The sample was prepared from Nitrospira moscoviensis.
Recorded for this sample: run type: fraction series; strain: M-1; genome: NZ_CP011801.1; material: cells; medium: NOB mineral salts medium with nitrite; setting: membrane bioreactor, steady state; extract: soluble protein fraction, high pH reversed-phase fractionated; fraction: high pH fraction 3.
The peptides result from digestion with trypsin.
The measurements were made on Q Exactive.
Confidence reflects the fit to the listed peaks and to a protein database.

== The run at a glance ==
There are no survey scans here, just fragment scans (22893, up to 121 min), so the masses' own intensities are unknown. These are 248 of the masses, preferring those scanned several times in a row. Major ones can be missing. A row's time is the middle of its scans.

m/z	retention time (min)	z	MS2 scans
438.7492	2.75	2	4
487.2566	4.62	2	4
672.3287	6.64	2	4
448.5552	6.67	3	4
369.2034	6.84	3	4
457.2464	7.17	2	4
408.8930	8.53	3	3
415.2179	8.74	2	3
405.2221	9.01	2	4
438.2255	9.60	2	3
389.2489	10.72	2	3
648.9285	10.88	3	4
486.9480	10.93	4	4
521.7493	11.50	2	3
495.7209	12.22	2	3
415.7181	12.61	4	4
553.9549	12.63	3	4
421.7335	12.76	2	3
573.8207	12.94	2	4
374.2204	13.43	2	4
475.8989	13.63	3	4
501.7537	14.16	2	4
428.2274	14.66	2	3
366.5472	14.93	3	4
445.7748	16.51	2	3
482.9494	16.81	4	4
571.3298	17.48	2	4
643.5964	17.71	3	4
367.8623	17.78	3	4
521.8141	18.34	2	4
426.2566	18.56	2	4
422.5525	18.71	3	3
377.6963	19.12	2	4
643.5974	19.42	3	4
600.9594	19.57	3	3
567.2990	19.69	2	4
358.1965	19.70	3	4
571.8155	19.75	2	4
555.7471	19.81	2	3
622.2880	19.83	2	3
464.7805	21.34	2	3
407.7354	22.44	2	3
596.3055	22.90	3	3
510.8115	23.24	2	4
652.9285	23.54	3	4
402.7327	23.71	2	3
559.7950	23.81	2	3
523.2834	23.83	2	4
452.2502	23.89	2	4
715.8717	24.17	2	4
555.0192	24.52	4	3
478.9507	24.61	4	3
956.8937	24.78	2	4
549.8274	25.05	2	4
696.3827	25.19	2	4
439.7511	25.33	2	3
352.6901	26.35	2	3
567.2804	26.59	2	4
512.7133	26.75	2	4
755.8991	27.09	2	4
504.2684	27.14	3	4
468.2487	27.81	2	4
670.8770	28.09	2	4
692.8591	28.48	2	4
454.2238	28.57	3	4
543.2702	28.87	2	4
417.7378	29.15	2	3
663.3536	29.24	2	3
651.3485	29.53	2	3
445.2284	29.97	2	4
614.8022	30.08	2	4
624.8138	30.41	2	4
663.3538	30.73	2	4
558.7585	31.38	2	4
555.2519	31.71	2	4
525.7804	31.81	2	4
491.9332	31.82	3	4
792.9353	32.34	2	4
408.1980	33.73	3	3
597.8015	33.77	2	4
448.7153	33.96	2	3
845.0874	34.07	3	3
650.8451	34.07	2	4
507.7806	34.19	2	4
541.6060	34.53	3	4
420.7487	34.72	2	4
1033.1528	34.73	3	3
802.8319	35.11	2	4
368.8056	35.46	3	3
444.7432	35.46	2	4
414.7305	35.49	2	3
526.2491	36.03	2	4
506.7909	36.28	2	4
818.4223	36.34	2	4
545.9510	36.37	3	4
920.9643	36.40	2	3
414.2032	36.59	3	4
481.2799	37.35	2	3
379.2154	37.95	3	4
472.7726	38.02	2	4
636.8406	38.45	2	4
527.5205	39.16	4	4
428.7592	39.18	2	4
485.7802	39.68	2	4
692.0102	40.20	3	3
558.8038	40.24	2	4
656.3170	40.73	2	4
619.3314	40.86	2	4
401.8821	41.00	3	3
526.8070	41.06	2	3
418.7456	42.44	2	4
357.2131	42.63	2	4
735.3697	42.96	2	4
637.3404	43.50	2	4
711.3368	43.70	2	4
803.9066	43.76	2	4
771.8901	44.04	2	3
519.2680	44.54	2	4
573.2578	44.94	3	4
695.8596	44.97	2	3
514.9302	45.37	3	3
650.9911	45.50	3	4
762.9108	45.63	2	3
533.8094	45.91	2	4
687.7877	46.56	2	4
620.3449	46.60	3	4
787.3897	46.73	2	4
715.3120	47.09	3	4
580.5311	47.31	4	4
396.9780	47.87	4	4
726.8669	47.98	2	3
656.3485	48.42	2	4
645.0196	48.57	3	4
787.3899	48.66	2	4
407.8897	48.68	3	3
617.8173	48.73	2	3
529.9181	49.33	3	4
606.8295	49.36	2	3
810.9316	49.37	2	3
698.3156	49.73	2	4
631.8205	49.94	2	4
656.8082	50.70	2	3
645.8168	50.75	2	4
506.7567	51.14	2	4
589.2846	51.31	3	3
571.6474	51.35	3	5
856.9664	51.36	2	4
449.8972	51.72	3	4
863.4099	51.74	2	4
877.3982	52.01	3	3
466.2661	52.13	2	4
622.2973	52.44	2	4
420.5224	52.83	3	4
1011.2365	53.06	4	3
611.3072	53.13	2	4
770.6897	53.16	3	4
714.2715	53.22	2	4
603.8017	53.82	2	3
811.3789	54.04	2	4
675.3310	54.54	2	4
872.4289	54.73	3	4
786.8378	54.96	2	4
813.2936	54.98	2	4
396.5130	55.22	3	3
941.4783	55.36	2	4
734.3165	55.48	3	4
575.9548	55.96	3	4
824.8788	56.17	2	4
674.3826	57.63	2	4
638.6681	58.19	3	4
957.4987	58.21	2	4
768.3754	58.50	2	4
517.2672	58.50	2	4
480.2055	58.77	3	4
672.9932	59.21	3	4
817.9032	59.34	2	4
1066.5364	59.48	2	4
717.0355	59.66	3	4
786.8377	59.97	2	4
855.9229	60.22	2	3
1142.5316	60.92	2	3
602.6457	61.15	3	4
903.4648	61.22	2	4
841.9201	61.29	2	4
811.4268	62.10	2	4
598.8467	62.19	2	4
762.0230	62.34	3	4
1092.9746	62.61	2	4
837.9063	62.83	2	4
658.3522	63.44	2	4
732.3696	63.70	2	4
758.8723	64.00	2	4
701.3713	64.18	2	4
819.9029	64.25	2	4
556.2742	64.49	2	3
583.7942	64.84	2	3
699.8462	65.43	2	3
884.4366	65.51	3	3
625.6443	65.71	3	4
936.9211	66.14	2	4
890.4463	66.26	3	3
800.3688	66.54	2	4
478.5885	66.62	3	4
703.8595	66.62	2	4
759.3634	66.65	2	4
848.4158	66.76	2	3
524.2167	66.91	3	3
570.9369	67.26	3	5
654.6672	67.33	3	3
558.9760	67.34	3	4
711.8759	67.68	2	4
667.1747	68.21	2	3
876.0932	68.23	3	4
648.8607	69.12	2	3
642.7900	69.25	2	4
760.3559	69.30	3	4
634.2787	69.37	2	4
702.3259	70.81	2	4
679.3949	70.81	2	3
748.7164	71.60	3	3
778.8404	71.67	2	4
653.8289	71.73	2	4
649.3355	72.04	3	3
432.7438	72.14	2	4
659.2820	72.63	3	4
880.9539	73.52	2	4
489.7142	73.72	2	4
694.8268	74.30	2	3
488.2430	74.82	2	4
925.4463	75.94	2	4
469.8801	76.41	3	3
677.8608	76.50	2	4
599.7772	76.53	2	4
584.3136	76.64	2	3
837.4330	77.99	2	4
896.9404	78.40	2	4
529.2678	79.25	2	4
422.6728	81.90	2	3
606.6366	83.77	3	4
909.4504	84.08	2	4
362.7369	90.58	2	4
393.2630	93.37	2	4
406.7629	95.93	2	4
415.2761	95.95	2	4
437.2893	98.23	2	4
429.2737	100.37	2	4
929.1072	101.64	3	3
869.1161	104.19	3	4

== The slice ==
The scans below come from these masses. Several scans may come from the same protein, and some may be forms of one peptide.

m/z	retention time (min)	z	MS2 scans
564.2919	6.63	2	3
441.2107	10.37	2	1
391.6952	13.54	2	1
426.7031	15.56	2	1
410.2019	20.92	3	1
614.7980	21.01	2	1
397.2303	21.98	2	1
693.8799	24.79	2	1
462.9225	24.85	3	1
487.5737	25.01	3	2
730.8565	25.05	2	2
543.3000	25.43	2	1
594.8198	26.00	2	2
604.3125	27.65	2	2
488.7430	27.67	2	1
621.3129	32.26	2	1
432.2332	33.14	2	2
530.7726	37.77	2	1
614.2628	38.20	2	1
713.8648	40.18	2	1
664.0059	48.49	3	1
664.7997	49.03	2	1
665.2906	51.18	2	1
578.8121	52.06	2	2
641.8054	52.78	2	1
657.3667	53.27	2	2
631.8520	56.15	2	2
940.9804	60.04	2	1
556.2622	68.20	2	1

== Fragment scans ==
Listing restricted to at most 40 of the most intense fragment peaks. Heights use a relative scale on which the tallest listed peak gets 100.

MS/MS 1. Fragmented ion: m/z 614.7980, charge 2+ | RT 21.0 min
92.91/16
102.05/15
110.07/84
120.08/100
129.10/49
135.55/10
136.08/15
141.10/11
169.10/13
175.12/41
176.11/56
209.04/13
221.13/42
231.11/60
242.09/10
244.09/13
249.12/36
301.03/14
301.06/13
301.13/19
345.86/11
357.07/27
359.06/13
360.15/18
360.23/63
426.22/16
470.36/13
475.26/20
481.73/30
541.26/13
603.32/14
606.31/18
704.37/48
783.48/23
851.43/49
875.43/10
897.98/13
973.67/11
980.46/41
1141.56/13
Possible peptides:
1) FTEFTQDGKR 99%
From: Uncharacterized protein (NITMOv2_0433, A0A0K2G7L6)
Matched peaks:
92.91/16 "n/a"
102.05/15 "immonium E"
110.07/84 "n/a"
120.08/100 "immonium F"
129.10/49 "n/a"
135.55/10 "n/a"
136.08/15 "n/a"
141.10/11 "n/a"
169.10/13 "n/a"
175.12/41 "y1"
176.11/56 "n/a"
209.04/13 "n/a"
221.13/42 "a2"
231.11/60 "b2-18"
242.09/10 "n/a"
244.09/13 "QD internal"
249.12/36 "b2"
301.03/14 "n/a"
301.06/13 "n/a"
301.13/19 "n/a"
345.86/11 "n/a"
357.07/27 "n/a"
359.06/13 "n/a"
360.15/18 "b3-18"
360.23/63 "y3"
426.22/16 "y7^2"
470.36/13 "n/a"
475.26/20 "y4"
481.73/30 "y8-18^2"
541.26/13 "y9^2"
603.32/14 "y5"
606.31/18 "n/a"
704.37/48 "y6"
783.48/23 "n/a"
851.43/49 "y7"
875.43/10 "n/a"
897.98/13 "n/a"
973.67/11 "n/a"
980.46/41 "y8"
1141.56/13 "n/a"

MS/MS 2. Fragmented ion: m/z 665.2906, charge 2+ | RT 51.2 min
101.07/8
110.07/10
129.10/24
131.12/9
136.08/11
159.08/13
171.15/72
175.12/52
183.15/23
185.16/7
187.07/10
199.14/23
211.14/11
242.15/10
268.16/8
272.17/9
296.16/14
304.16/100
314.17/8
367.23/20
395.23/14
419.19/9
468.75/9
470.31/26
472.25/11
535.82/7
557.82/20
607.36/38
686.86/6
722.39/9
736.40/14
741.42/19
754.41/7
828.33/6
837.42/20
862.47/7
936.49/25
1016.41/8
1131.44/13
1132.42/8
Possible peptides:
1) VVDSTMMFN[Deamidated]ER 99%
From: Uncharacterized protein (NITMOv2_2235, A0A0K2GCG4)
Matched peaks:
101.07/8 "n/a"
110.07/10 "n/a"
129.10/24 "n/a"
131.12/9 "n/a"
136.08/11 "n/a"
159.08/13 "n/a"
171.15/72 "a2"
175.12/52 "y1"
183.15/23 "n/a"
185.16/7 "n/a"
187.07/10 "n/a"
199.14/23 "b2"
211.14/11 "n/a"
242.15/10 "n/a"
268.16/8 "n/a"
272.17/9 "n/a"
296.16/14 "b3-18"
304.16/100 "y2"
314.17/8 "b3"
367.23/20 "n/a"
395.23/14 "n/a"
419.19/9 "y3"
468.75/9 "n/a"
470.31/26 "n/a"
472.25/11 "n/a"
535.82/7 "n/a"
557.82/20 "n/a"
607.36/38 "n/a"
686.86/6 "n/a"
722.39/9 "n/a"
736.40/14 "n/a"
741.42/19 "n/a"
754.41/7 "n/a"
828.33/6 "y6"
837.42/20 "n/a"
862.47/7 "n/a"
936.49/25 "n/a"
1016.41/8 "y8"
1131.44/13 "y9"
1132.42/8 "n/a"

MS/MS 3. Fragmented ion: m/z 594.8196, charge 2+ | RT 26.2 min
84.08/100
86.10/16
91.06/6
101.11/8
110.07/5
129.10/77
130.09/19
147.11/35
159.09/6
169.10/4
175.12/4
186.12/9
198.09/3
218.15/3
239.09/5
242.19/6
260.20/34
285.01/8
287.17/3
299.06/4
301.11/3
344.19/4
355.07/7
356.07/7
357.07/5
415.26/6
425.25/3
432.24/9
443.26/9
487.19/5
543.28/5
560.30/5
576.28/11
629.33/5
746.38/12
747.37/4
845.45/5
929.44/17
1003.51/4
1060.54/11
Possible peptides:
1) KGSAVWQGDLK 99%
From: Osmotically inducible, stress-inducible membrane protein (osmC, A0A0K2GCW1)
Matched peaks:
84.08/100 "immonium K-17"
86.10/16 "immonium L/I"
91.06/6 "n/a"
101.11/8 "a1"
110.07/5 "n/a"
129.10/77 "y1-18"
130.09/19 "y1-17"
147.11/35 "y1"
159.09/6 "immonium W"
169.10/4 "b2-17"
175.12/4 "n/a"
186.12/9 "b2"
198.09/3 "n/a"
218.15/3 "n/a"
239.09/5 "n/a"
242.19/6 "y2-18"
260.20/34 "y2"
285.01/8 "n/a"
287.17/3 "n/a"
299.06/4 "n/a"
301.11/3 "QGD internal"
344.19/4 "b4"
355.07/7 "n/a"
356.07/7 "n/a"
357.07/5 "n/a"
415.26/6 "a5"
425.25/3 "b5-18"
432.24/9 "y4"
443.26/9 "b5"
487.19/5 "WQGD internal"
543.28/5 "y5-17"
560.30/5 "y5"
576.28/11 "n/a"
629.33/5 "n/a"
746.38/12 "y6"
747.37/4 "n/a"
845.45/5 "y7"
929.44/17 "b9"
1003.51/4 "y9"
1060.54/11 "y10"

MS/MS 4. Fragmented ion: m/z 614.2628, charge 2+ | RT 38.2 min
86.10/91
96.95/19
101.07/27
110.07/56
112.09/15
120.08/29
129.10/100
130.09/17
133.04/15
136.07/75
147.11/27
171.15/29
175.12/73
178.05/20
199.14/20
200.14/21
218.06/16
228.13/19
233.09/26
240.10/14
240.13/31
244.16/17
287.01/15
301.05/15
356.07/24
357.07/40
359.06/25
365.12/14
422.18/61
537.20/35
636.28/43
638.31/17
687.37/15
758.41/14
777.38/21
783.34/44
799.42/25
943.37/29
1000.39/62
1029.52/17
Possible peptides:
1) AGVGC[Carbamidomethyl]FVDSC[Carbamidomethyl]R 99%
From: Alcohol dehydrogenase, NADP-dependent (adhC, A0A0K2GIJ3)
Matched peaks:
86.10/91 "n/a"
96.95/19 "n/a"
101.07/27 "a2"
110.07/56 "n/a"
112.09/15 "immonium R-17"
120.08/29 "immonium F"
129.10/100 "n/a"
130.09/17 "n/a"
133.04/15 "immonium C(cam)"
136.07/75 "n/a"
147.11/27 "n/a"
171.15/29 "n/a"
175.12/73 "y1"
178.05/20 "n/a"
199.14/20 "n/a"
200.14/21 "a3"
218.06/16 "n/a"
228.13/19 "b3"
233.09/26 "n/a"
240.10/14 "n/a"
240.13/31 "n/a"
244.16/17 "n/a"
287.01/15 "n/a"
301.05/15 "n/a"
356.07/24 "n/a"
357.07/40 "n/a"
359.06/25 "n/a"
365.12/14 "n/a"
422.18/61 "y3"
537.20/35 "y4"
636.28/43 "y5"
638.31/17 "n/a"
687.37/15 "n/a"
758.41/14 "n/a"
777.38/21 "n/a"
783.34/44 "y6"
799.42/25 "n/a"
943.37/29 "y7"
1000.39/62 "y8"
1029.52/17 "n/a"

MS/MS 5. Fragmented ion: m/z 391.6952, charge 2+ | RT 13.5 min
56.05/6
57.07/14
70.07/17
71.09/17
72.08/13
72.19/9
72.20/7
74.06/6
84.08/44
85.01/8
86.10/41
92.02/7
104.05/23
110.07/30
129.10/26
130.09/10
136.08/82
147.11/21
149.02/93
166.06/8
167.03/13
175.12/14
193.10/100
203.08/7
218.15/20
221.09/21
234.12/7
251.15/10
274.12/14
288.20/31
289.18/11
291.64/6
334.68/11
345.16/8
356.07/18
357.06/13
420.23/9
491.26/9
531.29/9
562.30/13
Possible peptides:
1) GYAAMAAK 99%
From: Alcohol dehydrogenase, NADP-dependent (adhC, A0A0K2GIJ3)
Matched peaks:
56.05/6 "n/a"
57.07/14 "n/a"
70.07/17 "n/a"
71.09/17 "n/a"
72.08/13 "n/a"
72.19/9 "n/a"
72.20/7 "n/a"
74.06/6 "n/a"
84.08/44 "immonium K-17"
85.01/8 "n/a"
86.10/41 "n/a"
92.02/7 "n/a"
104.05/23 "immonium M"
110.07/30 "n/a"
129.10/26 "y1-18"
130.09/10 "y1-17"
136.08/82 "immonium Y"
147.11/21 "y1"
149.02/93 "n/a"
166.06/8 "n/a"
167.03/13 "n/a"
175.12/14 "n/a"
193.10/100 "a2"
203.08/7 "AM internal"
218.15/20 "y2"
221.09/21 "b2"
234.12/7 "n/a"
251.15/10 "n/a"
274.12/14 "b3-18"
288.20/31 "n/a"
289.18/11 "y3"
291.64/6 "n/a"
334.68/11 "n/a"
345.16/8 "b4-18"
356.07/18 "n/a"
357.06/13 "n/a"
420.23/9 "y4"
491.26/9 "y5"
531.29/9 "n/a"
562.30/13 "y6"

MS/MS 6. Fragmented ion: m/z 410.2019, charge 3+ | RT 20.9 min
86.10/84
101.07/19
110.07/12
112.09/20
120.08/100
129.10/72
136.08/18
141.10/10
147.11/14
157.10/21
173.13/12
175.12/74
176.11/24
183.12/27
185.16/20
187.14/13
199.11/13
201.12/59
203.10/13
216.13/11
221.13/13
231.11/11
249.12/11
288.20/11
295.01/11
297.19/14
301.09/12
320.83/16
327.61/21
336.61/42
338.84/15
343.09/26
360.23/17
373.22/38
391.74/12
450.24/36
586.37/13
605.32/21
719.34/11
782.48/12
Same neutral mass as scan 1, in a different charge state and at about the same time. Shared peaks include that scan's b2, y1 and y3.
Possible peptides:
1) FTEFTQDGKR 90%
From: Uncharacterized protein (NITMOv2_0433, A0A0K2G7L6)
Matched peaks:
86.10/84 "n/a"
101.07/19 "immonium Q"
110.07/12 "n/a"
112.09/20 "immonium R-17"
120.08/100 "immonium F"
129.10/72 "n/a"
136.08/18 "n/a"
141.10/10 "n/a"
147.11/14 "n/a"
157.10/21 "n/a"
173.13/12 "n/a"
175.12/74 "y1"
176.11/24 "n/a"
183.12/27 "n/a"
185.16/20 "n/a"
187.14/13 "n/a"
199.11/13 "n/a"
201.12/59 "n/a"
203.10/13 "n/a"
216.13/11 "n/a"
221.13/13 "a2"
231.11/11 "b2-18"
249.12/11 "b2"
288.20/11 "n/a"
295.01/11 "n/a"
297.19/14 "n/a"
301.09/12 "n/a"
320.83/16 "n/a"
327.61/21 "n/a"
336.61/42 "n/a"
338.84/15 "n/a"
343.09/26 "n/a"
360.23/17 "y3"
373.22/38 "n/a"
391.74/12 "n/a"
450.24/36 "n/a"
586.37/13 "n/a"
605.32/21 "n/a"
719.34/11 "n/a"
782.48/12 "n/a"

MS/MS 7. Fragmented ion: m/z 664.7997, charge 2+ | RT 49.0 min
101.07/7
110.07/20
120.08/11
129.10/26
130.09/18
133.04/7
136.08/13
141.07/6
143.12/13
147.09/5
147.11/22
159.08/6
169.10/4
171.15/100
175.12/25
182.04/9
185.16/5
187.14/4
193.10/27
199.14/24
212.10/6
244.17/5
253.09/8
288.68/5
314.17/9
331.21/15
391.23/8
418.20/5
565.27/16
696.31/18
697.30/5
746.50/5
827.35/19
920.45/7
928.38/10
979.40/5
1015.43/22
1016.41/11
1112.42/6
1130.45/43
Compared with scan 2, the neutral mass is about 0.98 Da lighter. Shared peaks include that scan's b2, b3 and y1. Shifted by that mass: scan 2's y3 to 418.20, y6 to 827.35, y8 to 1015.43, y9 to 1130.45.
Possible peptides:
1) VVDSTMMFNER 99%
From: Uncharacterized protein (NITMOv2_2235, A0A0K2GCG4)
Matched peaks:
101.07/7 "n/a"
110.07/20 "n/a"
120.08/11 "immonium F"
129.10/26 "n/a"
130.09/18 "n/a"
133.04/7 "n/a"
136.08/13 "n/a"
141.07/6 "n/a"
143.12/13 "n/a"
147.09/5 "n/a"
147.11/22 "n/a"
159.08/6 "n/a"
169.10/4 "n/a"
171.15/100 "a2"
175.12/25 "y1"
182.04/9 "n/a"
185.16/5 "n/a"
187.14/4 "n/a"
193.10/27 "n/a"
199.14/24 "b2"
212.10/6 "n/a"
244.17/5 "n/a"
253.09/8 "n/a"
288.68/5 "n/a"
314.17/9 "b3"
331.21/15 "n/a"
391.23/8 "n/a"
418.20/5 "y3"
565.27/16 "y4"
696.31/18 "y5"
697.30/5 "n/a"
746.50/5 "n/a"
827.35/19 "y6"
920.45/7 "n/a"
928.38/10 "y7"
979.40/5 "n/a"
1015.43/22 "y8"
1016.41/11 "n/a"
1112.42/6 "n/a"
1130.45/43 "y9"

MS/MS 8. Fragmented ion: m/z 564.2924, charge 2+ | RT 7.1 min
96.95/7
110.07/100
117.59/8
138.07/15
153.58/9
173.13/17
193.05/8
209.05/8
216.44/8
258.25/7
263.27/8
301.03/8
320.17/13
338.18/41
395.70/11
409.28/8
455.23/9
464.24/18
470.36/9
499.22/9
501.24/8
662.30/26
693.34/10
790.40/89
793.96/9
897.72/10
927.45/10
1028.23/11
Possible peptides: unidentified

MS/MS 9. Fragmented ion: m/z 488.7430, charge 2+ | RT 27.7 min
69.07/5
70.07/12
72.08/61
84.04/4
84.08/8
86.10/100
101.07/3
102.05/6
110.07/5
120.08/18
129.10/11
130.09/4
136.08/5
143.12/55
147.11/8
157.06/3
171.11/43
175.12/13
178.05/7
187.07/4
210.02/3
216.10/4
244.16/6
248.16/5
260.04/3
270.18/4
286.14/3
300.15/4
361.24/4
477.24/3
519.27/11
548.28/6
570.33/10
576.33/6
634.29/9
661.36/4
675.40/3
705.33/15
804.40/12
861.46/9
Possible peptides:
1) EWLASSGAR 98%
From: Glycosyltransferase 2-like domain-containing protein (NITMOv2_3522, A0A0K2GGF4)
Matched peaks:
69.07/5 "n/a"
70.07/12 "n/a"
72.08/61 "n/a"
84.04/4 "immonium E-18"
84.08/8 "n/a"
86.10/100 "immonium L/I"
101.07/3 "n/a"
102.05/6 "a1"
110.07/5 "n/a"
120.08/18 "n/a"
129.10/11 "n/a"
130.09/4 "n/a"
136.08/5 "n/a"
143.12/55 "n/a"
147.11/8 "n/a"
157.06/3 "n/a"
171.11/43 "n/a"
175.12/13 "y1"
178.05/7 "n/a"
187.07/4 "n/a"
210.02/3 "n/a"
216.10/4 "SGA internal"
244.16/6 "n/a"
248.16/5 "n/a"
260.04/3 "n/a"
270.18/4 "n/a"
286.14/3 "n/a"
300.15/4 "n/a"
361.24/4 "n/a"
477.24/3 "y5"
519.27/11 "n/a"
548.28/6 "y6"
570.33/10 "n/a"
576.33/6 "n/a"
634.29/9 "n/a"
661.36/4 "y7"
675.40/3 "n/a"
705.33/15 "n/a"
804.40/12 "n/a"
861.46/9 "n/a"
Probable second peptide in the scan: IGEVSQLTK (2+), giving 147.11 -> y1, 171.11 -> b2, 248.16 -> y2, 300.15 -> b3, 361.24 -> y3, 576.33 -> y5, 675.40 -> y6, 861.46 -> y8

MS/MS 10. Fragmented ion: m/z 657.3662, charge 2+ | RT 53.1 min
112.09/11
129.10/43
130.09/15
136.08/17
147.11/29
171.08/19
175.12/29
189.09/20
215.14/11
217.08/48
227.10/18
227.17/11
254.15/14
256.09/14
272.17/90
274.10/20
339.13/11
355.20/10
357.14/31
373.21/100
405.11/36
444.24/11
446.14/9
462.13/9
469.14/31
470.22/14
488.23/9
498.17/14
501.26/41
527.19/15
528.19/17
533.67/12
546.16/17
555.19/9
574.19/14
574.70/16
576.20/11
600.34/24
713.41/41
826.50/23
Possible peptides:
1) TDGTLILVGAPEK 99%
From: Alcohol dehydrogenase, NADP-dependent (adhC, A0A0K2GIJ3)
Matched peaks:
112.09/11 "n/a"
129.10/43 "y1-18"
130.09/15 "y1-17"
136.08/17 "n/a"
147.11/29 "y1"
171.08/19 "n/a"
175.12/29 "n/a"
189.09/20 "a2"
215.14/11 "TL internal"
217.08/48 "b2"
227.10/18 "PE internal"
227.17/11 "LI internal"
254.15/14 "n/a"
256.09/14 "b3-18"
272.17/90 "n/a"
274.10/20 "b3"
339.13/11 "n/a"
355.20/10 "y3-18"
357.14/31 "b4-18"
373.21/100 "y3"
405.11/36 "n/a"
444.24/11 "y4"
446.14/9 "n/a"
462.13/9 "n/a"
469.14/31 "n/a"
470.22/14 "b5-18"
488.23/9 "b5"
498.17/14 "n/a"
501.26/41 "y5"
527.19/15 "n/a"
528.19/17 "n/a"
533.67/12 "n/a"
546.16/17 "n/a"
555.19/9 "n/a"
574.19/14 "n/a"
574.70/16 "n/a"
576.20/11 "n/a"
600.34/24 "y6"
713.41/41 "y7"
826.50/23 "y8"

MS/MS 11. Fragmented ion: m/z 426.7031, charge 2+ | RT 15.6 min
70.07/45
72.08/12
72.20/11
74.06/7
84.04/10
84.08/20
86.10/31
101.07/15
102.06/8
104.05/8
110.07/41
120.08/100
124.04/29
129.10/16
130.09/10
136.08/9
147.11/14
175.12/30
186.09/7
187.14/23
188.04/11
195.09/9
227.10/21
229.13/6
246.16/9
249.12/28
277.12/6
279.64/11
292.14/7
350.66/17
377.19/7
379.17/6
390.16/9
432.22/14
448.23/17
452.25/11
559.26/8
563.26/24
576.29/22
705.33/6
Possible peptides:
1) FEQAMAR 99%
From: Exodeoxyribonuclease 7 small subunit (xseB, A0A0K2GIV3)
Matched peaks:
70.07/45 "n/a"
72.08/12 "n/a"
72.20/11 "n/a"
74.06/7 "n/a"
84.04/10 "immonium E-18"
84.08/20 "n/a"
86.10/31 "n/a"
101.07/15 "immonium Q"
102.06/8 "immonium E"
104.05/8 "immonium M"
110.07/41 "n/a"
120.08/100 "immonium F"
124.04/29 "n/a"
129.10/16 "n/a"
130.09/10 "n/a"
136.08/9 "n/a"
147.11/14 "n/a"
175.12/30 "y1"
186.09/7 "n/a"
187.14/23 "n/a"
188.04/11 "n/a"
195.09/9 "n/a"
227.10/21 "n/a"
229.13/6 "y2-17"
246.16/9 "y2"
249.12/28 "a2"
277.12/6 "b2"
279.64/11 "n/a"
292.14/7 "n/a"
350.66/17 "n/a"
377.19/7 "y3"
379.17/6 "n/a"
390.16/9 "n/a"
432.22/14 "n/a"
448.23/17 "y4"
452.25/11 "n/a"
559.26/8 "y5-17"
563.26/24 "n/a"
576.29/22 "y5"
705.33/6 "y6"

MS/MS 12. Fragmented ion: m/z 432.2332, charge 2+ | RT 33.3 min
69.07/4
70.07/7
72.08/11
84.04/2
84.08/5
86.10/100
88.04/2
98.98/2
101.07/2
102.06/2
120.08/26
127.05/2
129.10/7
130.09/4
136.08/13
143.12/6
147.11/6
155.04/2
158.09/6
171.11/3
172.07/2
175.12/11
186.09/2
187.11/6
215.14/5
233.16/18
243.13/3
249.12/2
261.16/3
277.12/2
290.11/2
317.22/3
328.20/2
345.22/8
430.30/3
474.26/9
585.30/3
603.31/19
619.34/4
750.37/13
Possible peptides:
1) IFEEGIR 98%
From: Exodeoxyribonuclease 7 small subunit (xseB, A0A0K2GIV3)
Matched peaks:
69.07/4 "n/a"
70.07/7 "n/a"
72.08/11 "n/a"
84.04/2 "immonium E-18"
84.08/5 "n/a"
86.10/100 "immonium L/I"
88.04/2 "n/a"
98.98/2 "n/a"
101.07/2 "n/a"
102.06/2 "immonium E"
120.08/26 "immonium F"
127.05/2 "n/a"
129.10/7 "n/a"
130.09/4 "n/a"
136.08/13 "n/a"
143.12/6 "GI-28 internal"
147.11/6 "n/a"
155.04/2 "n/a"
158.09/6 "y1-17"
171.11/3 "GI internal"
172.07/2 "n/a"
175.12/11 "y1"
186.09/2 "n/a"
187.11/6 "n/a"
215.14/5 "n/a"
233.16/18 "a2"
243.13/3 "n/a"
249.12/2 "FE-28 internal"
261.16/3 "b2"
277.12/2 "FE internal"
290.11/2 "n/a"
317.22/3 "n/a"
328.20/2 "y3-17"
345.22/8 "y3"
430.30/3 "n/a"
474.26/9 "y4"
585.30/3 "y5-18"
603.31/19 "y5"
619.34/4 "n/a"
750.37/13 "y6"

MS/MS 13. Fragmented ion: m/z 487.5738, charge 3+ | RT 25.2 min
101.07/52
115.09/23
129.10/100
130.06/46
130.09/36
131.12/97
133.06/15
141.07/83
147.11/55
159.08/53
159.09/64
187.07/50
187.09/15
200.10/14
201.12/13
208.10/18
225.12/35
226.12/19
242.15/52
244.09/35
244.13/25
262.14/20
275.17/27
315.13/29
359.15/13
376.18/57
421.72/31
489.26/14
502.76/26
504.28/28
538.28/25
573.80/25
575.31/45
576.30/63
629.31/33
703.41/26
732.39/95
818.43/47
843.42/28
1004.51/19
Possible peptides:
1) ADQAAWDKATQGAK 99%
From: Osmotically inducible, stress-inducible membrane protein (osmC, A0A0K2GCW1)
Matched peaks:
101.07/52 "immonium Q"
115.09/23 "n/a"
129.10/100 "y1-18"
130.06/46 "n/a"
130.09/36 "y1-17"
131.12/97 "n/a"
133.06/15 "n/a"
141.07/83 "n/a"
147.11/55 "y1"
159.08/53 "a2"
159.09/64 "immonium W"
187.07/50 "b2"
187.09/15 "n/a"
200.10/14 "QA internal"
201.12/13 "y2-17"
208.10/18 "n/a"
225.12/35 "n/a"
226.12/19 "n/a"
242.15/52 "n/a"
244.09/35 "DQ internal"
244.13/25 "y5-17^2"
262.14/20 "n/a"
275.17/27 "y3"
315.13/29 "b3"
359.15/13 "n/a"
376.18/57 "n/a"
421.72/31 "n/a"
489.26/14 "n/a"
502.76/26 "y9^2"
504.28/28 "y5"
538.28/25 "y10^2"
573.80/25 "y11^2"
575.31/45 "y6"
576.30/63 "n/a"
629.31/33 "y12-17^2"
703.41/26 "y7"
732.39/95 "n/a"
818.43/47 "y8"
843.42/28 "n/a"
1004.51/19 "y9"

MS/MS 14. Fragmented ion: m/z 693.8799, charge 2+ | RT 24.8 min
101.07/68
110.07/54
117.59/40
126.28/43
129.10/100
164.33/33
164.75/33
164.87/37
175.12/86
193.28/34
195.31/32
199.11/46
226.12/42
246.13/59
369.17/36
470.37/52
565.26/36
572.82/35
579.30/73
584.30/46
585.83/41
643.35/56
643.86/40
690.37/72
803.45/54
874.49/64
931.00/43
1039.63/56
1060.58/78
Possible peptides:
1) TPQSVAIKEAASGK 90%
From: Uncharacterized protein (NITMOv2_2235, A0A0K2GCG4)
Matched peaks:
101.07/68 "immonium Q"
110.07/54 "n/a"
117.59/40 "n/a"
126.28/43 "n/a"
129.10/100 "y1-18"
164.33/33 "n/a"
164.75/33 "n/a"
164.87/37 "n/a"
175.12/86 "n/a"
193.28/34 "n/a"
195.31/32 "n/a"
199.11/46 "b2"
226.12/42 "n/a"
246.13/59 "n/a"
369.17/36 "n/a"
470.37/52 "n/a"
565.26/36 "n/a"
572.82/35 "n/a"
579.30/73 "n/a"
584.30/46 "b6"
585.83/41 "y12-18^2"
643.35/56 "y13^2"
643.86/40 "n/a"
690.37/72 "y7"
803.45/54 "y8"
874.49/64 "y9"
931.00/43 "n/a"
1039.63/56 "n/a"
1060.58/78 "y11"

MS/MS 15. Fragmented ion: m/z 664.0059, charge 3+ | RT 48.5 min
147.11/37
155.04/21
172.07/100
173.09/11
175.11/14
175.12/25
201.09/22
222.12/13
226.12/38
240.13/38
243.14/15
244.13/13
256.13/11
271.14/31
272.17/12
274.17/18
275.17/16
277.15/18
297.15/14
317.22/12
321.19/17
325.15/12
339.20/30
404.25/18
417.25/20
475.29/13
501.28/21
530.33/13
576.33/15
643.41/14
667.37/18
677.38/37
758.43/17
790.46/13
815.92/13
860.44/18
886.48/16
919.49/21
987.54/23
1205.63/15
Possible peptides:
1) GNVAEADKSAQEITTASGLK 99%
From: Peptidyl-prolyl cis-trans isomerase (fbp, A0A0K2G7T4)
Matched peaks:
147.11/37 "y1"
155.04/21 "b2-17"
172.07/100 "b2"
173.09/11 "TA internal"
175.11/14 "n/a"
175.12/25 "n/a"
201.09/22 "AE internal"
222.12/13 "n/a"
226.12/38 "n/a"
240.13/38 "n/a"
243.14/15 "a3"
244.13/13 "DK internal"
256.13/11 "n/a"
271.14/31 "b3"
272.17/12 "n/a"
274.17/18 "n/a"
275.17/16 "n/a"
277.15/18 "n/a"
297.15/14 "n/a"
317.22/12 "y3"
321.19/17 "n/a"
325.15/12 "b4-17"
339.20/30 "n/a"
404.25/18 "y4"
417.25/20 "n/a"
475.29/13 "y5"
501.28/21 "n/a"
530.33/13 "n/a"
576.33/15 "y6"
643.41/14 "n/a"
667.37/18 "y13^2"
677.38/37 "y7"
758.43/17 "n/a"
790.46/13 "y8"
815.92/13 "y16-18^2"
860.44/18 "y17^2"
886.48/16 "n/a"
919.49/21 "n/a"
987.54/23 "n/a"
1205.63/15 "y12"

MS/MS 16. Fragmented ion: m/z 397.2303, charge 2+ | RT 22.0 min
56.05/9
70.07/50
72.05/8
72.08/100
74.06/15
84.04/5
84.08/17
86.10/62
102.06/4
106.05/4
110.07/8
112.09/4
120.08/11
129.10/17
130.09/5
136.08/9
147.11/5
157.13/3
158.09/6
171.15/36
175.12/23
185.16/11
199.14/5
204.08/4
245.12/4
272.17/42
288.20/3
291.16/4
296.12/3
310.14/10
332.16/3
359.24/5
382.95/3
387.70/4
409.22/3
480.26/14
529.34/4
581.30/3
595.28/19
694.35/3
Possible peptides: no peptide assigned

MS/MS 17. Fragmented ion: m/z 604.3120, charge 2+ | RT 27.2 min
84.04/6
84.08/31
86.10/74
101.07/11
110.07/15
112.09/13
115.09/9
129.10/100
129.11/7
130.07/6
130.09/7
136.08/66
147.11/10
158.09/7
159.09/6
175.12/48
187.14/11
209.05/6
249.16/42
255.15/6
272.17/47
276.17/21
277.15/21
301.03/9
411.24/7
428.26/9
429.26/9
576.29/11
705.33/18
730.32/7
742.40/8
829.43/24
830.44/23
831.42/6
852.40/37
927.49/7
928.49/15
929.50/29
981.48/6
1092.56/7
Relative to scan 11, this peptide measures about 355.22 Da heavier. Recurring here: scan 11's y1, y5 and y6.
Possible peptides:
1) AGVKFEQAMAR 99%
From: Exodeoxyribonuclease 7 small subunit (xseB, A0A0K2GIV3)
Matched peaks:
84.04/6 "immonium E-18"
84.08/31 "immonium K-17"
86.10/74 "n/a"
101.07/11 "a2"
110.07/15 "n/a"
112.09/13 "immonium R-17"
115.09/9 "n/a"
129.10/100 "n/a"
129.11/7 "immonium R"
130.07/6 "n/a"
130.09/7 "n/a"
136.08/66 "n/a"
147.11/10 "n/a"
158.09/7 "y1-17"
159.09/6 "n/a"
175.12/48 "y1"
187.14/11 "n/a"
209.05/6 "n/a"
249.16/42 "n/a"
255.15/6 "n/a"
272.17/47 "n/a"
276.17/21 "n/a"
277.15/21 "n/a"
301.03/9 "n/a"
411.24/7 "n/a"
428.26/9 "n/a"
429.26/9 "n/a"
576.29/11 "y5"
705.33/18 "y6"
730.32/7 "n/a"
742.40/8 "b7-18"
829.43/24 "n/a"
830.44/23 "n/a"
831.42/6 "b8"
852.40/37 "y7"
927.49/7 "n/a"
928.49/15 "n/a"
929.50/29 "n/a"
981.48/6 "n/a"
1092.56/7 "n/a"

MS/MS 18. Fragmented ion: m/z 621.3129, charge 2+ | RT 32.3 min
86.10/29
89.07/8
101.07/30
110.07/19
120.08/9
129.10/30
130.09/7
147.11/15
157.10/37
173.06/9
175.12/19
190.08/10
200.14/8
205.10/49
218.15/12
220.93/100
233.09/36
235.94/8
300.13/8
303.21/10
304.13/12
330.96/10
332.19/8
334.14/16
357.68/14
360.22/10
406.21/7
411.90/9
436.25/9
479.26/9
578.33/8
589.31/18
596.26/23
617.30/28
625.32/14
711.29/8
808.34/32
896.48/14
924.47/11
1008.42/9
Possible peptides:
1) YREPAPPLQNG 70%
2) another sequence or form 30%
From: Putative acetyltransferase (NITMOv2_1519, A0A0K2GAI3), if the peptide is right
Matched peaks:
86.10/29 "immonium L/I"
89.07/8 "n/a"
101.07/30 "immonium Q"
110.07/19 "n/a"
120.08/9 "n/a"
129.10/30 "n/a"
130.09/7 "n/a"
147.11/15 "n/a"
157.10/37 "n/a"
173.06/9 "y2-17"
175.12/19 "n/a"
190.08/10 "y2"
200.14/8 "n/a"
205.10/49 "n/a"
218.15/12 "n/a"
220.93/100 "n/a"
233.09/36 "n/a"
235.94/8 "n/a"
300.13/8 "y3-18"
303.21/10 "n/a"
304.13/12 "n/a"
330.96/10 "n/a"
332.19/8 "n/a"
334.14/16 "n/a"
357.68/14 "b6^2"
360.22/10 "n/a"
406.21/7 "b7^2"
411.90/9 "n/a"
436.25/9 "n/a"
479.26/9 "n/a"
578.33/8 "n/a"
589.31/18 "a5"
596.26/23 "n/a"
617.30/28 "b5"
625.32/14 "y6"
711.29/8 "n/a"
808.34/32 "n/a"
896.48/14 "n/a"
924.47/11 "n/a"
1008.42/9 "n/a"

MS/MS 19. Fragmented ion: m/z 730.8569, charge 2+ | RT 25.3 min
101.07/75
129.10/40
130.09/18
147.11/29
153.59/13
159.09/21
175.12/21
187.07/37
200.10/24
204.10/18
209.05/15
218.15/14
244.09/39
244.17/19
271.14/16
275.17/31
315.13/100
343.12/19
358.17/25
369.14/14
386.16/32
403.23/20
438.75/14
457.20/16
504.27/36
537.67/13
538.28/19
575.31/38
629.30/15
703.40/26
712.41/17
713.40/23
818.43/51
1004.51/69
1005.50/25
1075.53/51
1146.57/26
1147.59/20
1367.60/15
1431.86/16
The same neutral mass as scan 13, at another charge and at about the same time. Shared peaks include that scan's y1, y3, y5, y6, y7, y8, y9 and y10^2.
Possible peptides:
1) ADQAAWDKATQGAK 99%
From: Osmotically inducible, stress-inducible membrane protein (osmC, A0A0K2GCW1)
Matched peaks:
101.07/75 "immonium Q"
129.10/40 "y1-18"
130.09/18 "y1-17"
147.11/29 "y1"
153.59/13 "n/a"
159.09/21 "immonium W"
175.12/21 "n/a"
187.07/37 "b2"
200.10/24 "QA internal"
204.10/18 "n/a"
209.05/15 "n/a"
218.15/14 "y2"
244.09/39 "DQ internal"
244.17/19 "n/a"
271.14/16 "QAA internal"
275.17/31 "y3"
315.13/100 "b3"
343.12/19 "n/a"
358.17/25 "a4"
369.14/14 "b4-17"
386.16/32 "b4"
403.23/20 "y4"
438.75/14 "n/a"
457.20/16 "b5"
504.27/36 "y5"
537.67/13 "n/a"
538.28/19 "y10^2"
575.31/38 "y6"
629.30/15 "y12-17^2"
703.40/26 "y7"
712.41/17 "n/a"
713.40/23 "n/a"
818.43/51 "y8"
1004.51/69 "y9"
1005.50/25 "n/a"
1075.53/51 "y10"
1146.57/26 "y11"
1147.59/20 "n/a"
1367.60/15 "n/a"
1431.86/16 "n/a"

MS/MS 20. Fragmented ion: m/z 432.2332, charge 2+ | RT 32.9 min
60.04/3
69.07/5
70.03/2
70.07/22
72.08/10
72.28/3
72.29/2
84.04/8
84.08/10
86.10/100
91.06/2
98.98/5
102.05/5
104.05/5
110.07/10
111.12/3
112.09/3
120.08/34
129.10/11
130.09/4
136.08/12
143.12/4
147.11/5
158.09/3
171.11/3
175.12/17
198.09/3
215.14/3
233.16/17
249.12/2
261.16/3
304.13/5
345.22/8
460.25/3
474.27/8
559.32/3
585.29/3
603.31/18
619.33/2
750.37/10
Same precursor as scan 12 and at about the same time. Recurring here: scan 12's b2, y1, y3, y4, y5 and y6.
Possible peptides:
1) IFEEGIR 99%
From: Exodeoxyribonuclease 7 small subunit (xseB, A0A0K2GIV3)
Matched peaks:
60.04/3 "n/a"
69.07/5 "n/a"
70.03/2 "n/a"
70.07/22 "n/a"
72.08/10 "n/a"
72.28/3 "n/a"
72.29/2 "n/a"
84.04/8 "immonium E-18"
84.08/10 "n/a"
86.10/100 "immonium L/I"
91.06/2 "n/a"
98.98/5 "n/a"
102.05/5 "immonium E"
104.05/5 "n/a"
110.07/10 "n/a"
111.12/3 "n/a"
112.09/3 "immonium R-17"
120.08/34 "immonium F"
129.10/11 "n/a"
130.09/4 "n/a"
136.08/12 "n/a"
143.12/4 "GI-28 internal"
147.11/5 "n/a"
158.09/3 "y1-17"
171.11/3 "GI internal"
175.12/17 "y1"
198.09/3 "n/a"
215.14/3 "n/a"
233.16/17 "a2"
249.12/2 "n/a"
261.16/3 "b2"
304.13/5 "n/a"
345.22/8 "y3"
460.25/3 "n/a"
474.27/8 "y4"
559.32/3 "n/a"
585.29/3 "y5-18"
603.31/18 "y5"
619.33/2 "n/a"
750.37/10 "y6"

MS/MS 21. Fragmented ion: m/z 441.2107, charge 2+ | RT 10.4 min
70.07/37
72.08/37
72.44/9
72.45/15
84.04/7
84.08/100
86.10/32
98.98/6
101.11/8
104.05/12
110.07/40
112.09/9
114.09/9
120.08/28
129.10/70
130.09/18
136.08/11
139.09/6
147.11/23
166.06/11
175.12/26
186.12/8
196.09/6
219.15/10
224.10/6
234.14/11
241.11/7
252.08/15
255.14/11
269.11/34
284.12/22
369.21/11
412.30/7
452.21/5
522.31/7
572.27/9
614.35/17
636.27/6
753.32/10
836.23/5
Possible peptides:
1) KWDSMSK 99%
From: YCII-related domain-containing protein (NITMOv2_0940, A0A0K2G928)
Matched peaks:
70.07/37 "n/a"
72.08/37 "n/a"
72.44/9 "n/a"
72.45/15 "n/a"
84.04/7 "n/a"
84.08/100 "immonium K-17"
86.10/32 "n/a"
98.98/6 "n/a"
101.11/8 "a1"
104.05/12 "immonium M"
110.07/40 "n/a"
112.09/9 "n/a"
114.09/9 "n/a"
120.08/28 "n/a"
129.10/70 "y1-18"
130.09/18 "y1-17"
136.08/11 "n/a"
139.09/6 "n/a"
147.11/23 "y1"
166.06/11 "n/a"
175.12/26 "n/a"
186.12/8 "n/a"
196.09/6 "n/a"
219.15/10 "n/a"
224.10/6 "n/a"
234.14/11 "y2"
241.11/7 "n/a"
252.08/15 "n/a"
255.14/11 "n/a"
269.11/34 "n/a"
284.12/22 "y5^2"
369.21/11 "n/a"
412.30/7 "n/a"
452.21/5 "y4"
522.31/7 "n/a"
572.27/9 "n/a"
614.35/17 "n/a"
636.27/6 "n/a"
753.32/10 "y6"
836.23/5 "n/a"

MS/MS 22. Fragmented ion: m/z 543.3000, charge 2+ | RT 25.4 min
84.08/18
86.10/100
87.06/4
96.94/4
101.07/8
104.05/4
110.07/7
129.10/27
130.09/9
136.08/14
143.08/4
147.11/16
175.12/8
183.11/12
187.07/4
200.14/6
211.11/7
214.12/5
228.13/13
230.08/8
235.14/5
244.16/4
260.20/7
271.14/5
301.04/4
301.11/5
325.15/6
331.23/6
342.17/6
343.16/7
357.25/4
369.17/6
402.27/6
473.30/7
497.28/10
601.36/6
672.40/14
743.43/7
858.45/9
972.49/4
Possible peptides:
1) LNDAAQAAALK 99%
From: Zinc-ribbon domain-containing protein (NITMOv2_0398, A0A0K2G7I2)
Matched peaks:
84.08/18 "immonium K-17"
86.10/100 "immonium L/I"
87.06/4 "immonium N"
96.94/4 "n/a"
101.07/8 "immonium Q"
104.05/4 "n/a"
110.07/7 "n/a"
129.10/27 "y1-18"
130.09/9 "y1-17"
136.08/14 "n/a"
143.08/4 "AA internal"
147.11/16 "y1"
175.12/8 "n/a"
183.11/12 "n/a"
187.07/4 "DA internal"
200.14/6 "a2"
211.11/7 "b2-17"
214.12/5 "AAA internal"
228.13/13 "b2"
230.08/8 "ND internal"
235.14/5 "n/a"
244.16/4 "n/a"
260.20/7 "y2"
271.14/5 "AAQ internal"
301.04/4 "n/a"
301.11/5 "NDA internal"
325.15/6 "b3-18"
331.23/6 "y3"
342.17/6 "AAQA internal"
343.16/7 "b3"
357.25/4 "n/a"
369.17/6 "n/a"
402.27/6 "y4"
473.30/7 "y5"
497.28/10 "n/a"
601.36/6 "y6"
672.40/14 "y7"
743.43/7 "y8"
858.45/9 "n/a"
972.49/4 "n/a"

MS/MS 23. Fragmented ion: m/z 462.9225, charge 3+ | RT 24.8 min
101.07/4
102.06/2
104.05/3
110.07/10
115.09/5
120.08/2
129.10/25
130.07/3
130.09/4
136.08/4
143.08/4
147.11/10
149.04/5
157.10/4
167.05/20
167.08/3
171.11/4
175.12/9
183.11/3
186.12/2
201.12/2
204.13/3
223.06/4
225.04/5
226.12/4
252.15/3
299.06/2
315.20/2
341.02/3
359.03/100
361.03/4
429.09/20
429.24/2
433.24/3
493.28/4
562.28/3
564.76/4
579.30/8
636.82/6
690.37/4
Possible peptides:
1) TPQSVAIKEAASGK 90%
From: Uncharacterized protein (NITMOv2_2235, A0A0K2GCG4)
Matched peaks:
101.07/4 "immonium Q"
102.06/2 "immonium E"
104.05/3 "n/a"
110.07/10 "n/a"
115.09/5 "n/a"
120.08/2 "n/a"
129.10/25 "y1-18"
130.07/3 "n/a"
130.09/4 "y1-17"
136.08/4 "n/a"
143.08/4 "n/a"
147.11/10 "y1"
149.04/5 "n/a"
157.10/4 "n/a"
167.05/20 "n/a"
167.08/3 "n/a"
171.11/4 "a2"
175.12/9 "n/a"
183.11/3 "n/a"
186.12/2 "y2-18"
201.12/2 "n/a"
204.13/3 "y2"
223.06/4 "n/a"
225.04/5 "n/a"
226.12/4 "n/a"
252.15/3 "n/a"
299.06/2 "n/a"
315.20/2 "n/a"
341.02/3 "n/a"
359.03/100 "n/a"
361.03/4 "n/a"
429.09/20 "n/a"
429.24/2 "y9-17^2"
433.24/3 "y5"
493.28/4 "n/a"
562.28/3 "y6"
564.76/4 "n/a"
579.30/8 "n/a"
636.82/6 "n/a"
690.37/4 "y7"

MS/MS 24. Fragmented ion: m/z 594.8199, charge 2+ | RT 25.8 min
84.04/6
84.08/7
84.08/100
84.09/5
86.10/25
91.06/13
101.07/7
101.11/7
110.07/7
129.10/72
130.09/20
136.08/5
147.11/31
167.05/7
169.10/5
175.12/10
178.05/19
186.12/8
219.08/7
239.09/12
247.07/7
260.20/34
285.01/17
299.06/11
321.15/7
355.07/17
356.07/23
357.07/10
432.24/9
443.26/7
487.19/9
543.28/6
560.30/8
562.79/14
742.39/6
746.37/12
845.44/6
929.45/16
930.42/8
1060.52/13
Same precursor as scan 3 and at about the same time. Shared peaks include that scan's b9, y1, y2, y4, y5, y6, y7 and y10.
Possible peptides:
1) KGSAVWQGDLK 99%
From: Osmotically inducible, stress-inducible membrane protein (osmC, A0A0K2GCW1)
Matched peaks:
84.04/6 "immonium Q-17"
84.08/7 "n/a"
84.08/100 "immonium K-17"
84.09/5 "n/a"
86.10/25 "immonium L/I"
91.06/13 "n/a"
101.07/7 "immonium Q"
101.11/7 "a1"
110.07/7 "n/a"
129.10/72 "y1-18"
130.09/20 "y1-17"
136.08/5 "n/a"
147.11/31 "y1"
167.05/7 "n/a"
169.10/5 "b2-17"
175.12/10 "n/a"
178.05/19 "n/a"
186.12/8 "b2"
219.08/7 "n/a"
239.09/12 "n/a"
247.07/7 "n/a"
260.20/34 "y2"
285.01/17 "n/a"
299.06/11 "n/a"
321.15/7 "n/a"
355.07/17 "n/a"
356.07/23 "n/a"
357.07/10 "n/a"
432.24/9 "y4"
443.26/7 "b5"
487.19/9 "WQGD internal"
543.28/6 "y5-17"
560.30/8 "y5"
562.79/14 "n/a"
742.39/6 "n/a"
746.37/12 "y6"
845.44/6 "y7"
929.45/16 "b9"
930.42/8 "n/a"
1060.52/13 "y10"

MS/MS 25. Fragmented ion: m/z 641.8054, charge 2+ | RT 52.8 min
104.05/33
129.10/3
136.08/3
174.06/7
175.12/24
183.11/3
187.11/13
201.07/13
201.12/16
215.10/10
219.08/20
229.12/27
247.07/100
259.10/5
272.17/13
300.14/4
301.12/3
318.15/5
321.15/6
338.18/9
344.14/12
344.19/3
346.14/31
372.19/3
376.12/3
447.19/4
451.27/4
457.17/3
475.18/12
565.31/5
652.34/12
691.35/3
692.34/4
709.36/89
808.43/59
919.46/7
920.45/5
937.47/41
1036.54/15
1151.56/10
Possible peptides:
1) MDVEVGSNLYR 99%
From: Uncharacterized protein (NITMOv2_2235, A0A0K2GCG4)
Matched peaks:
104.05/33 "immonium M"
129.10/3 "n/a"
136.08/3 "immonium Y"
174.06/7 "n/a"
175.12/24 "y1"
183.11/3 "n/a"
187.11/13 "DV-28 internal"
201.07/13 "n/a"
201.12/16 "VE-28 internal"
215.10/10 "DV internal"
219.08/20 "a2"
229.12/27 "VE internal"
247.07/100 "b2"
259.10/5 "GSN internal"
272.17/13 "n/a"
300.14/4 "n/a"
301.12/3 "n/a"
318.15/5 "a3"
321.15/6 "y2-17"
338.18/9 "y2"
344.14/12 "DVE internal"
344.19/3 "n/a"
346.14/31 "b3"
372.19/3 "GSNL internal"
376.12/3 "n/a"
447.19/4 "a4"
451.27/4 "y3"
457.17/3 "b4-18"
475.18/12 "b4"
565.31/5 "y4"
652.34/12 "y5"
691.35/3 "y6-18"
692.34/4 "y6-17"
709.36/89 "y6"
808.43/59 "y7"
919.46/7 "y8-18"
920.45/5 "y8-17"
937.47/41 "y8"
1036.54/15 "y9"
1151.56/10 "y10"

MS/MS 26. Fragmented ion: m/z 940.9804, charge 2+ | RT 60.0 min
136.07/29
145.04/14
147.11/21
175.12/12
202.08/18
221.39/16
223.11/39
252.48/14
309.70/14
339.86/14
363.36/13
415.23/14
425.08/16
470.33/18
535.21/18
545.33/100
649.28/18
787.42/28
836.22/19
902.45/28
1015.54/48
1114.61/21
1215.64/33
Possible peptides:
1) SYNSTLTVLDGGQPTVTK 90%
From: Putative Cytochrome c biogenesis protein, ResB-like (NITMOv2_0705, A0A0K2G842)
Matched peaks:
136.07/29 "immonium Y"
145.04/14 "n/a"
147.11/21 "y1"
175.12/12 "n/a"
202.08/18 "NS internal"
221.39/16 "n/a"
223.11/39 "a2"
252.48/14 "n/a"
309.70/14 "n/a"
339.86/14 "n/a"
363.36/13 "n/a"
415.23/14 "n/a"
425.08/16 "n/a"
470.33/18 "n/a"
535.21/18 "b5-18"
545.33/100 "y5"
649.28/18 "b6-17"
787.42/28 "y8"
836.22/19 "n/a"
902.45/28 "y9"
1015.54/48 "y10"
1114.61/21 "y11"
1215.64/33 "y12"

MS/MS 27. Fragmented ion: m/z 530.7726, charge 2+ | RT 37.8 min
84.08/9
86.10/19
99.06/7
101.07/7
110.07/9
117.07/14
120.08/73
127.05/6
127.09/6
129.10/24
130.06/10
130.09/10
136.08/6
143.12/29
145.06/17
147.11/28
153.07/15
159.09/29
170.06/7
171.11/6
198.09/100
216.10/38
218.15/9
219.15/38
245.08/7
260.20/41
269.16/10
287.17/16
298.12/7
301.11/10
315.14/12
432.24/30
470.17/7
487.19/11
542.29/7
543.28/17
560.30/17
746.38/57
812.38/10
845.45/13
Compared with scan 3, the neutral mass is about 128.09 Da lighter. Recurring here: scan 3's y1, y2, y4, y5, y6 and y7. Moved by the same mass: scan 3's b4 to 216.10 (b3 here).
Possible peptides:
1) GSAVWQGDLK 99%
From: Osmotically inducible, stress-inducible membrane protein (osmC, A0A0K2GCW1)
Matched peaks:
84.08/9 "immonium K-17"
86.10/19 "immonium L/I"
99.06/7 "n/a"
101.07/7 "immonium Q"
110.07/9 "n/a"
117.07/14 "a2"
120.08/73 "n/a"
127.05/6 "b2-18"
127.09/6 "n/a"
129.10/24 "y1-18"
130.06/10 "n/a"
130.09/10 "y1-17"
136.08/6 "n/a"
143.12/29 "AV-28 internal"
145.06/17 "b2"
147.11/28 "y1"
153.07/15 "n/a"
159.09/29 "immonium W"
170.06/7 "n/a"
171.11/6 "AV internal"
198.09/100 "b3-18"
216.10/38 "b3"
218.15/9 "n/a"
219.15/38 "n/a"
245.08/7 "n/a"
260.20/41 "y2"
269.16/10 "n/a"
287.17/16 "n/a"
298.12/7 "n/a"
301.11/10 "QGD internal"
315.14/12 "n/a"
432.24/30 "y4"
470.17/7 "n/a"
487.19/11 "WQGD internal"
542.29/7 "y5-18"
543.28/17 "y5-17"
560.30/17 "y5"
746.38/57 "y6"
812.38/10 "n/a"
845.45/13 "y7"

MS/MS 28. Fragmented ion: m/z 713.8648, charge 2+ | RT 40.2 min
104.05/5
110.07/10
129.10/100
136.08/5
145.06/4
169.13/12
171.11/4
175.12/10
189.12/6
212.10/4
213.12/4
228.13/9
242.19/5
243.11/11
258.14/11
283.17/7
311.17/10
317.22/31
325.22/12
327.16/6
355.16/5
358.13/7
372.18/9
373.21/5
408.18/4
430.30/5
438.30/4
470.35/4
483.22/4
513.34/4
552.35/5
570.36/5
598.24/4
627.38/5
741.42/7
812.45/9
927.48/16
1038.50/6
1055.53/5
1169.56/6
Possible peptides:
1) SGLNQDANGGPVKLG 99%
From: Uncharacterized protein (NITMOv2_2235, A0A0K2GCG4)
Matched peaks:
104.05/5 "n/a"
110.07/10 "n/a"
129.10/100 "n/a"
136.08/5 "n/a"
145.06/4 "b2"
169.13/12 "n/a"
171.11/4 "y2-18"
175.12/10 "n/a"
189.12/6 "y2"
212.10/4 "GGP internal"
213.12/4 "n/a"
228.13/9 "n/a"
242.19/5 "n/a"
243.11/11 "ANG internal"
258.14/11 "b3"
283.17/7 "n/a"
311.17/10 "GGPV internal"
317.22/31 "y3"
325.22/12 "PVK internal"
327.16/6 "n/a"
355.16/5 "b4-17"
358.13/7 "NQD internal"
372.18/9 "b4"
373.21/5 "n/a"
408.18/4 "n/a"
430.30/5 "n/a"
438.30/4 "PVKL internal"
470.35/4 "n/a"
483.22/4 "b5-17"
513.34/4 "y5"
552.35/5 "n/a"
570.36/5 "y6"
598.24/4 "b6-17"
627.38/5 "y7"
741.42/7 "y8"
812.45/9 "y9"
927.48/16 "y10"
1038.50/6 "y11-17"
1055.53/5 "y11"
1169.56/6 "y12"

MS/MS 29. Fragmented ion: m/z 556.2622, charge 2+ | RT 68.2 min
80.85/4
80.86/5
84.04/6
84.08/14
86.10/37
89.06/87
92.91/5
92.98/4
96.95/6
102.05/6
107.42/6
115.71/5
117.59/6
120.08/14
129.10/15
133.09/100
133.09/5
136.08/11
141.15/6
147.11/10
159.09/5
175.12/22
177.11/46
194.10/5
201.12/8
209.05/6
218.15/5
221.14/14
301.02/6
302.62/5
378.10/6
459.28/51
Possible peptides: no confident match

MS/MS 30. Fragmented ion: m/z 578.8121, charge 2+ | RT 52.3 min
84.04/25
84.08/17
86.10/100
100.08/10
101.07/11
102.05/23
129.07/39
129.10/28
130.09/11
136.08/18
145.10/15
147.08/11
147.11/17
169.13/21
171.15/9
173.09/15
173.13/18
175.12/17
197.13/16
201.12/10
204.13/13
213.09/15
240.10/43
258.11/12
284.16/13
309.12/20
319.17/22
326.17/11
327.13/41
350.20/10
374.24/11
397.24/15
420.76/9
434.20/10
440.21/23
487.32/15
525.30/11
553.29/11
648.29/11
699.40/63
Possible peptides:
1) EQSLPDLNLK 99%
From: Putative Cytochrome c biogenesis protein, ResB-like (NITMOv2_0705, A0A0K2G842)
Matched peaks:
84.04/25 "immonium E-18"
84.08/17 "immonium K-17"
86.10/100 "immonium L/I"
100.08/10 "n/a"
101.07/11 "immonium Q"
102.05/23 "a1"
129.07/39 "n/a"
129.10/28 "y1-18"
130.09/11 "y1-17"
136.08/18 "n/a"
145.10/15 "n/a"
147.08/11 "n/a"
147.11/17 "y1"
169.13/21 "n/a"
171.15/9 "n/a"
173.09/15 "n/a"
173.13/18 "SL-28 internal"
175.12/17 "n/a"
197.13/16 "n/a"
201.12/10 "SL internal"
204.13/13 "n/a"
213.09/15 "PD internal"
240.10/43 "b2-18"
258.11/12 "b2"
284.16/13 "n/a"
309.12/20 "n/a"
319.17/22 "n/a"
326.17/11 "LPD internal"
327.13/41 "b3-18"
350.20/10 "y6^2"
374.24/11 "y3"
397.24/15 "n/a"
420.76/9 "n/a"
434.20/10 "n/a"
440.21/23 "b4-18"
487.32/15 "y4"
525.30/11 "n/a"
553.29/11 "PDLNL internal"
648.29/11 "n/a"
699.40/63 "y6"

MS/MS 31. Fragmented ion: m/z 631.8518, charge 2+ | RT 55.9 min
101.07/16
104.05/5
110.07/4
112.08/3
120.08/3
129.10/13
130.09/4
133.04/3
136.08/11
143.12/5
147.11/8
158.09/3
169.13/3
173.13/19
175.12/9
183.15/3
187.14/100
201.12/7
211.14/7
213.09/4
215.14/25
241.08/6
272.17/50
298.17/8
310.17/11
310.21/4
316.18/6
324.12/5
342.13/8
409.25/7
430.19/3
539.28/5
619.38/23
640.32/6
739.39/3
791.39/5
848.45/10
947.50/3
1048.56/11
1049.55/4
Possible peptides:
1) TITVNDPLVYK 99%
From: Putative Cytochrome c biogenesis protein, ResB-like (NITMOv2_0705, A0A0K2G842)
Matched peaks:
101.07/16 "n/a"
104.05/5 "n/a"
110.07/4 "n/a"
112.08/3 "n/a"
120.08/3 "n/a"
129.10/13 "y1-18"
130.09/4 "y1-17"
133.04/3 "n/a"
136.08/11 "immonium Y"
143.12/5 "n/a"
147.11/8 "y1"
158.09/3 "n/a"
169.13/3 "n/a"
173.13/19 "TV-28 internal"
175.12/9 "n/a"
183.15/3 "PL-28 internal"
187.14/100 "a2"
201.12/7 "TV internal"
211.14/7 "PL internal"
213.09/4 "DP internal"
215.14/25 "b2"
241.08/6 "n/a"
272.17/50 "n/a"
298.17/8 "b3-18"
310.17/11 "y2"
310.21/4 "PLV internal"
316.18/6 "b3"
324.12/5 "n/a"
342.13/8 "n/a"
409.25/7 "n/a"
430.19/3 "TVND internal"
539.28/5 "n/a"
619.38/23 "y5"
640.32/6 "n/a"
739.39/3 "n/a"
791.39/5 "n/a"
848.45/10 "y7"
947.50/3 "n/a"
1048.56/11 "y9"
1049.55/4 "n/a"

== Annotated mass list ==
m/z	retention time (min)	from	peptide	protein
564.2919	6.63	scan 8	unknown	-
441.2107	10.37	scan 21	KWDSMSK	YCII-related domain-containing protein (A0A0K2G928)
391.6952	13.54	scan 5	GYAAMAAK	adhC
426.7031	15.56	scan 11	FEQAMAR	xseB
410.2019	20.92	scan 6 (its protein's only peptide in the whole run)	FTEFTQDGKR	Uncharacterized protein (A0A0K2G7L6) (rests on one peptide)
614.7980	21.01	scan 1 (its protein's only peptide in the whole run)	FTEFTQDGKR	Uncharacterized protein (A0A0K2G7L6) (rests on one peptide)
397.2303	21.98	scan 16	unknown	-
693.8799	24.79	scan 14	TPQSVAIKEAASGK	Uncharacterized protein (A0A0K2GCG4)
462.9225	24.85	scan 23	TPQSVAIKEAASGK	Uncharacterized protein (A0A0K2GCG4)
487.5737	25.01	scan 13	ADQAAWDKATQGAK	osmC
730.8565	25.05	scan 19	ADQAAWDKATQGAK	osmC
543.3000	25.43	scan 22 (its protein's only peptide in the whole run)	LNDAAQAAALK	Zinc-ribbon domain-containing protein (A0A0K2G7I2) (rests on one peptide)
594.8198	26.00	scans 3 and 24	KGSAVWQGDLK	osmC
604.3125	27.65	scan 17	AGVKFEQAMAR	xseB
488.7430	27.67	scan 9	EWLASSGAR	Glycosyltransferase 2-like domain-containing protein (A0A0K2GGF4)
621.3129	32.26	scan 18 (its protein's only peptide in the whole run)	YREPAPPLQNG (uncertain)	Putative acetyltransferase (A0A0K2GAI3), if the peptide is right (rests on one peptide)
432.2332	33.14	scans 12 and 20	IFEEGIR	xseB
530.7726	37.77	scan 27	GSAVWQGDLK	osmC
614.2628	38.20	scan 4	AGVGC[Carbamidomethyl]FVDSC[Carbamidomethyl]R	adhC
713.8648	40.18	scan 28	SGLNQDANGGPVKLG	Uncharacterized protein (A0A0K2GCG4)
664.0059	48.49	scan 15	GNVAEADKSAQEITTASGLK	fbp
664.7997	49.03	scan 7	VVDSTMMFNER	Uncharacterized protein (A0A0K2GCG4)
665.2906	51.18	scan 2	VVDSTMMFN[Deamidated]ER	Uncharacterized protein (A0A0K2GCG4)
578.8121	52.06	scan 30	EQSLPDLNLK	Putative Cytochrome c biogenesis protein, ResB-like (A0A0K2G842)
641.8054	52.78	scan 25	MDVEVGSNLYR	Uncharacterized protein (A0A0K2GCG4)
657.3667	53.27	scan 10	TDGTLILVGAPEK	adhC
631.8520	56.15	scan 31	TITVNDPLVYK	Putative Cytochrome c biogenesis protein, ResB-like (A0A0K2G842)
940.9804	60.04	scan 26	SYNSTLTVLDGGQPTVTK	Putative Cytochrome c biogenesis protein, ResB-like (A0A0K2G842)
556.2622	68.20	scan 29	unknown	-

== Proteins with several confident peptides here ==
- Scans 2, 7, 14, 23, 25 and 28: 4 peptides of Uncharacterized protein (NITMOv2_2235, A0A0K2GCG4). These scans cover residues 1-11, 53-63, 71-84 and 127-141 of its 141 residues.
- Scans 3, 13, 19, 24 and 27: 3 peptides of Osmotically inducible, stress-inducible membrane protein (osmC, A0A0K2GCW1). These scans cover residues 4-14 and 107-120 of its 141 residues.
- Scans 4, 5 and 10: 3 peptides of Alcohol dehydrogenase, NADP-dependent (adhC, A0A0K2GIJ3). These scans cover residues 6-13, 85-95 and 260-272 of its 347 residues.
- Scans 11, 12, 17 and 20: 3 peptides of Exodeoxyribonuclease 7 small subunit (xseB, A0A0K2GIV3). These scans cover residues 2-12 and 33-39 of its 84 residues.
- Scans 26, 30 and 31: 3 peptides of Putative Cytochrome c biogenesis protein, ResB-like (NITMOv2_0705, A0A0K2G842). These scans cover residues 246-274 and 316-325 of its 478 residues.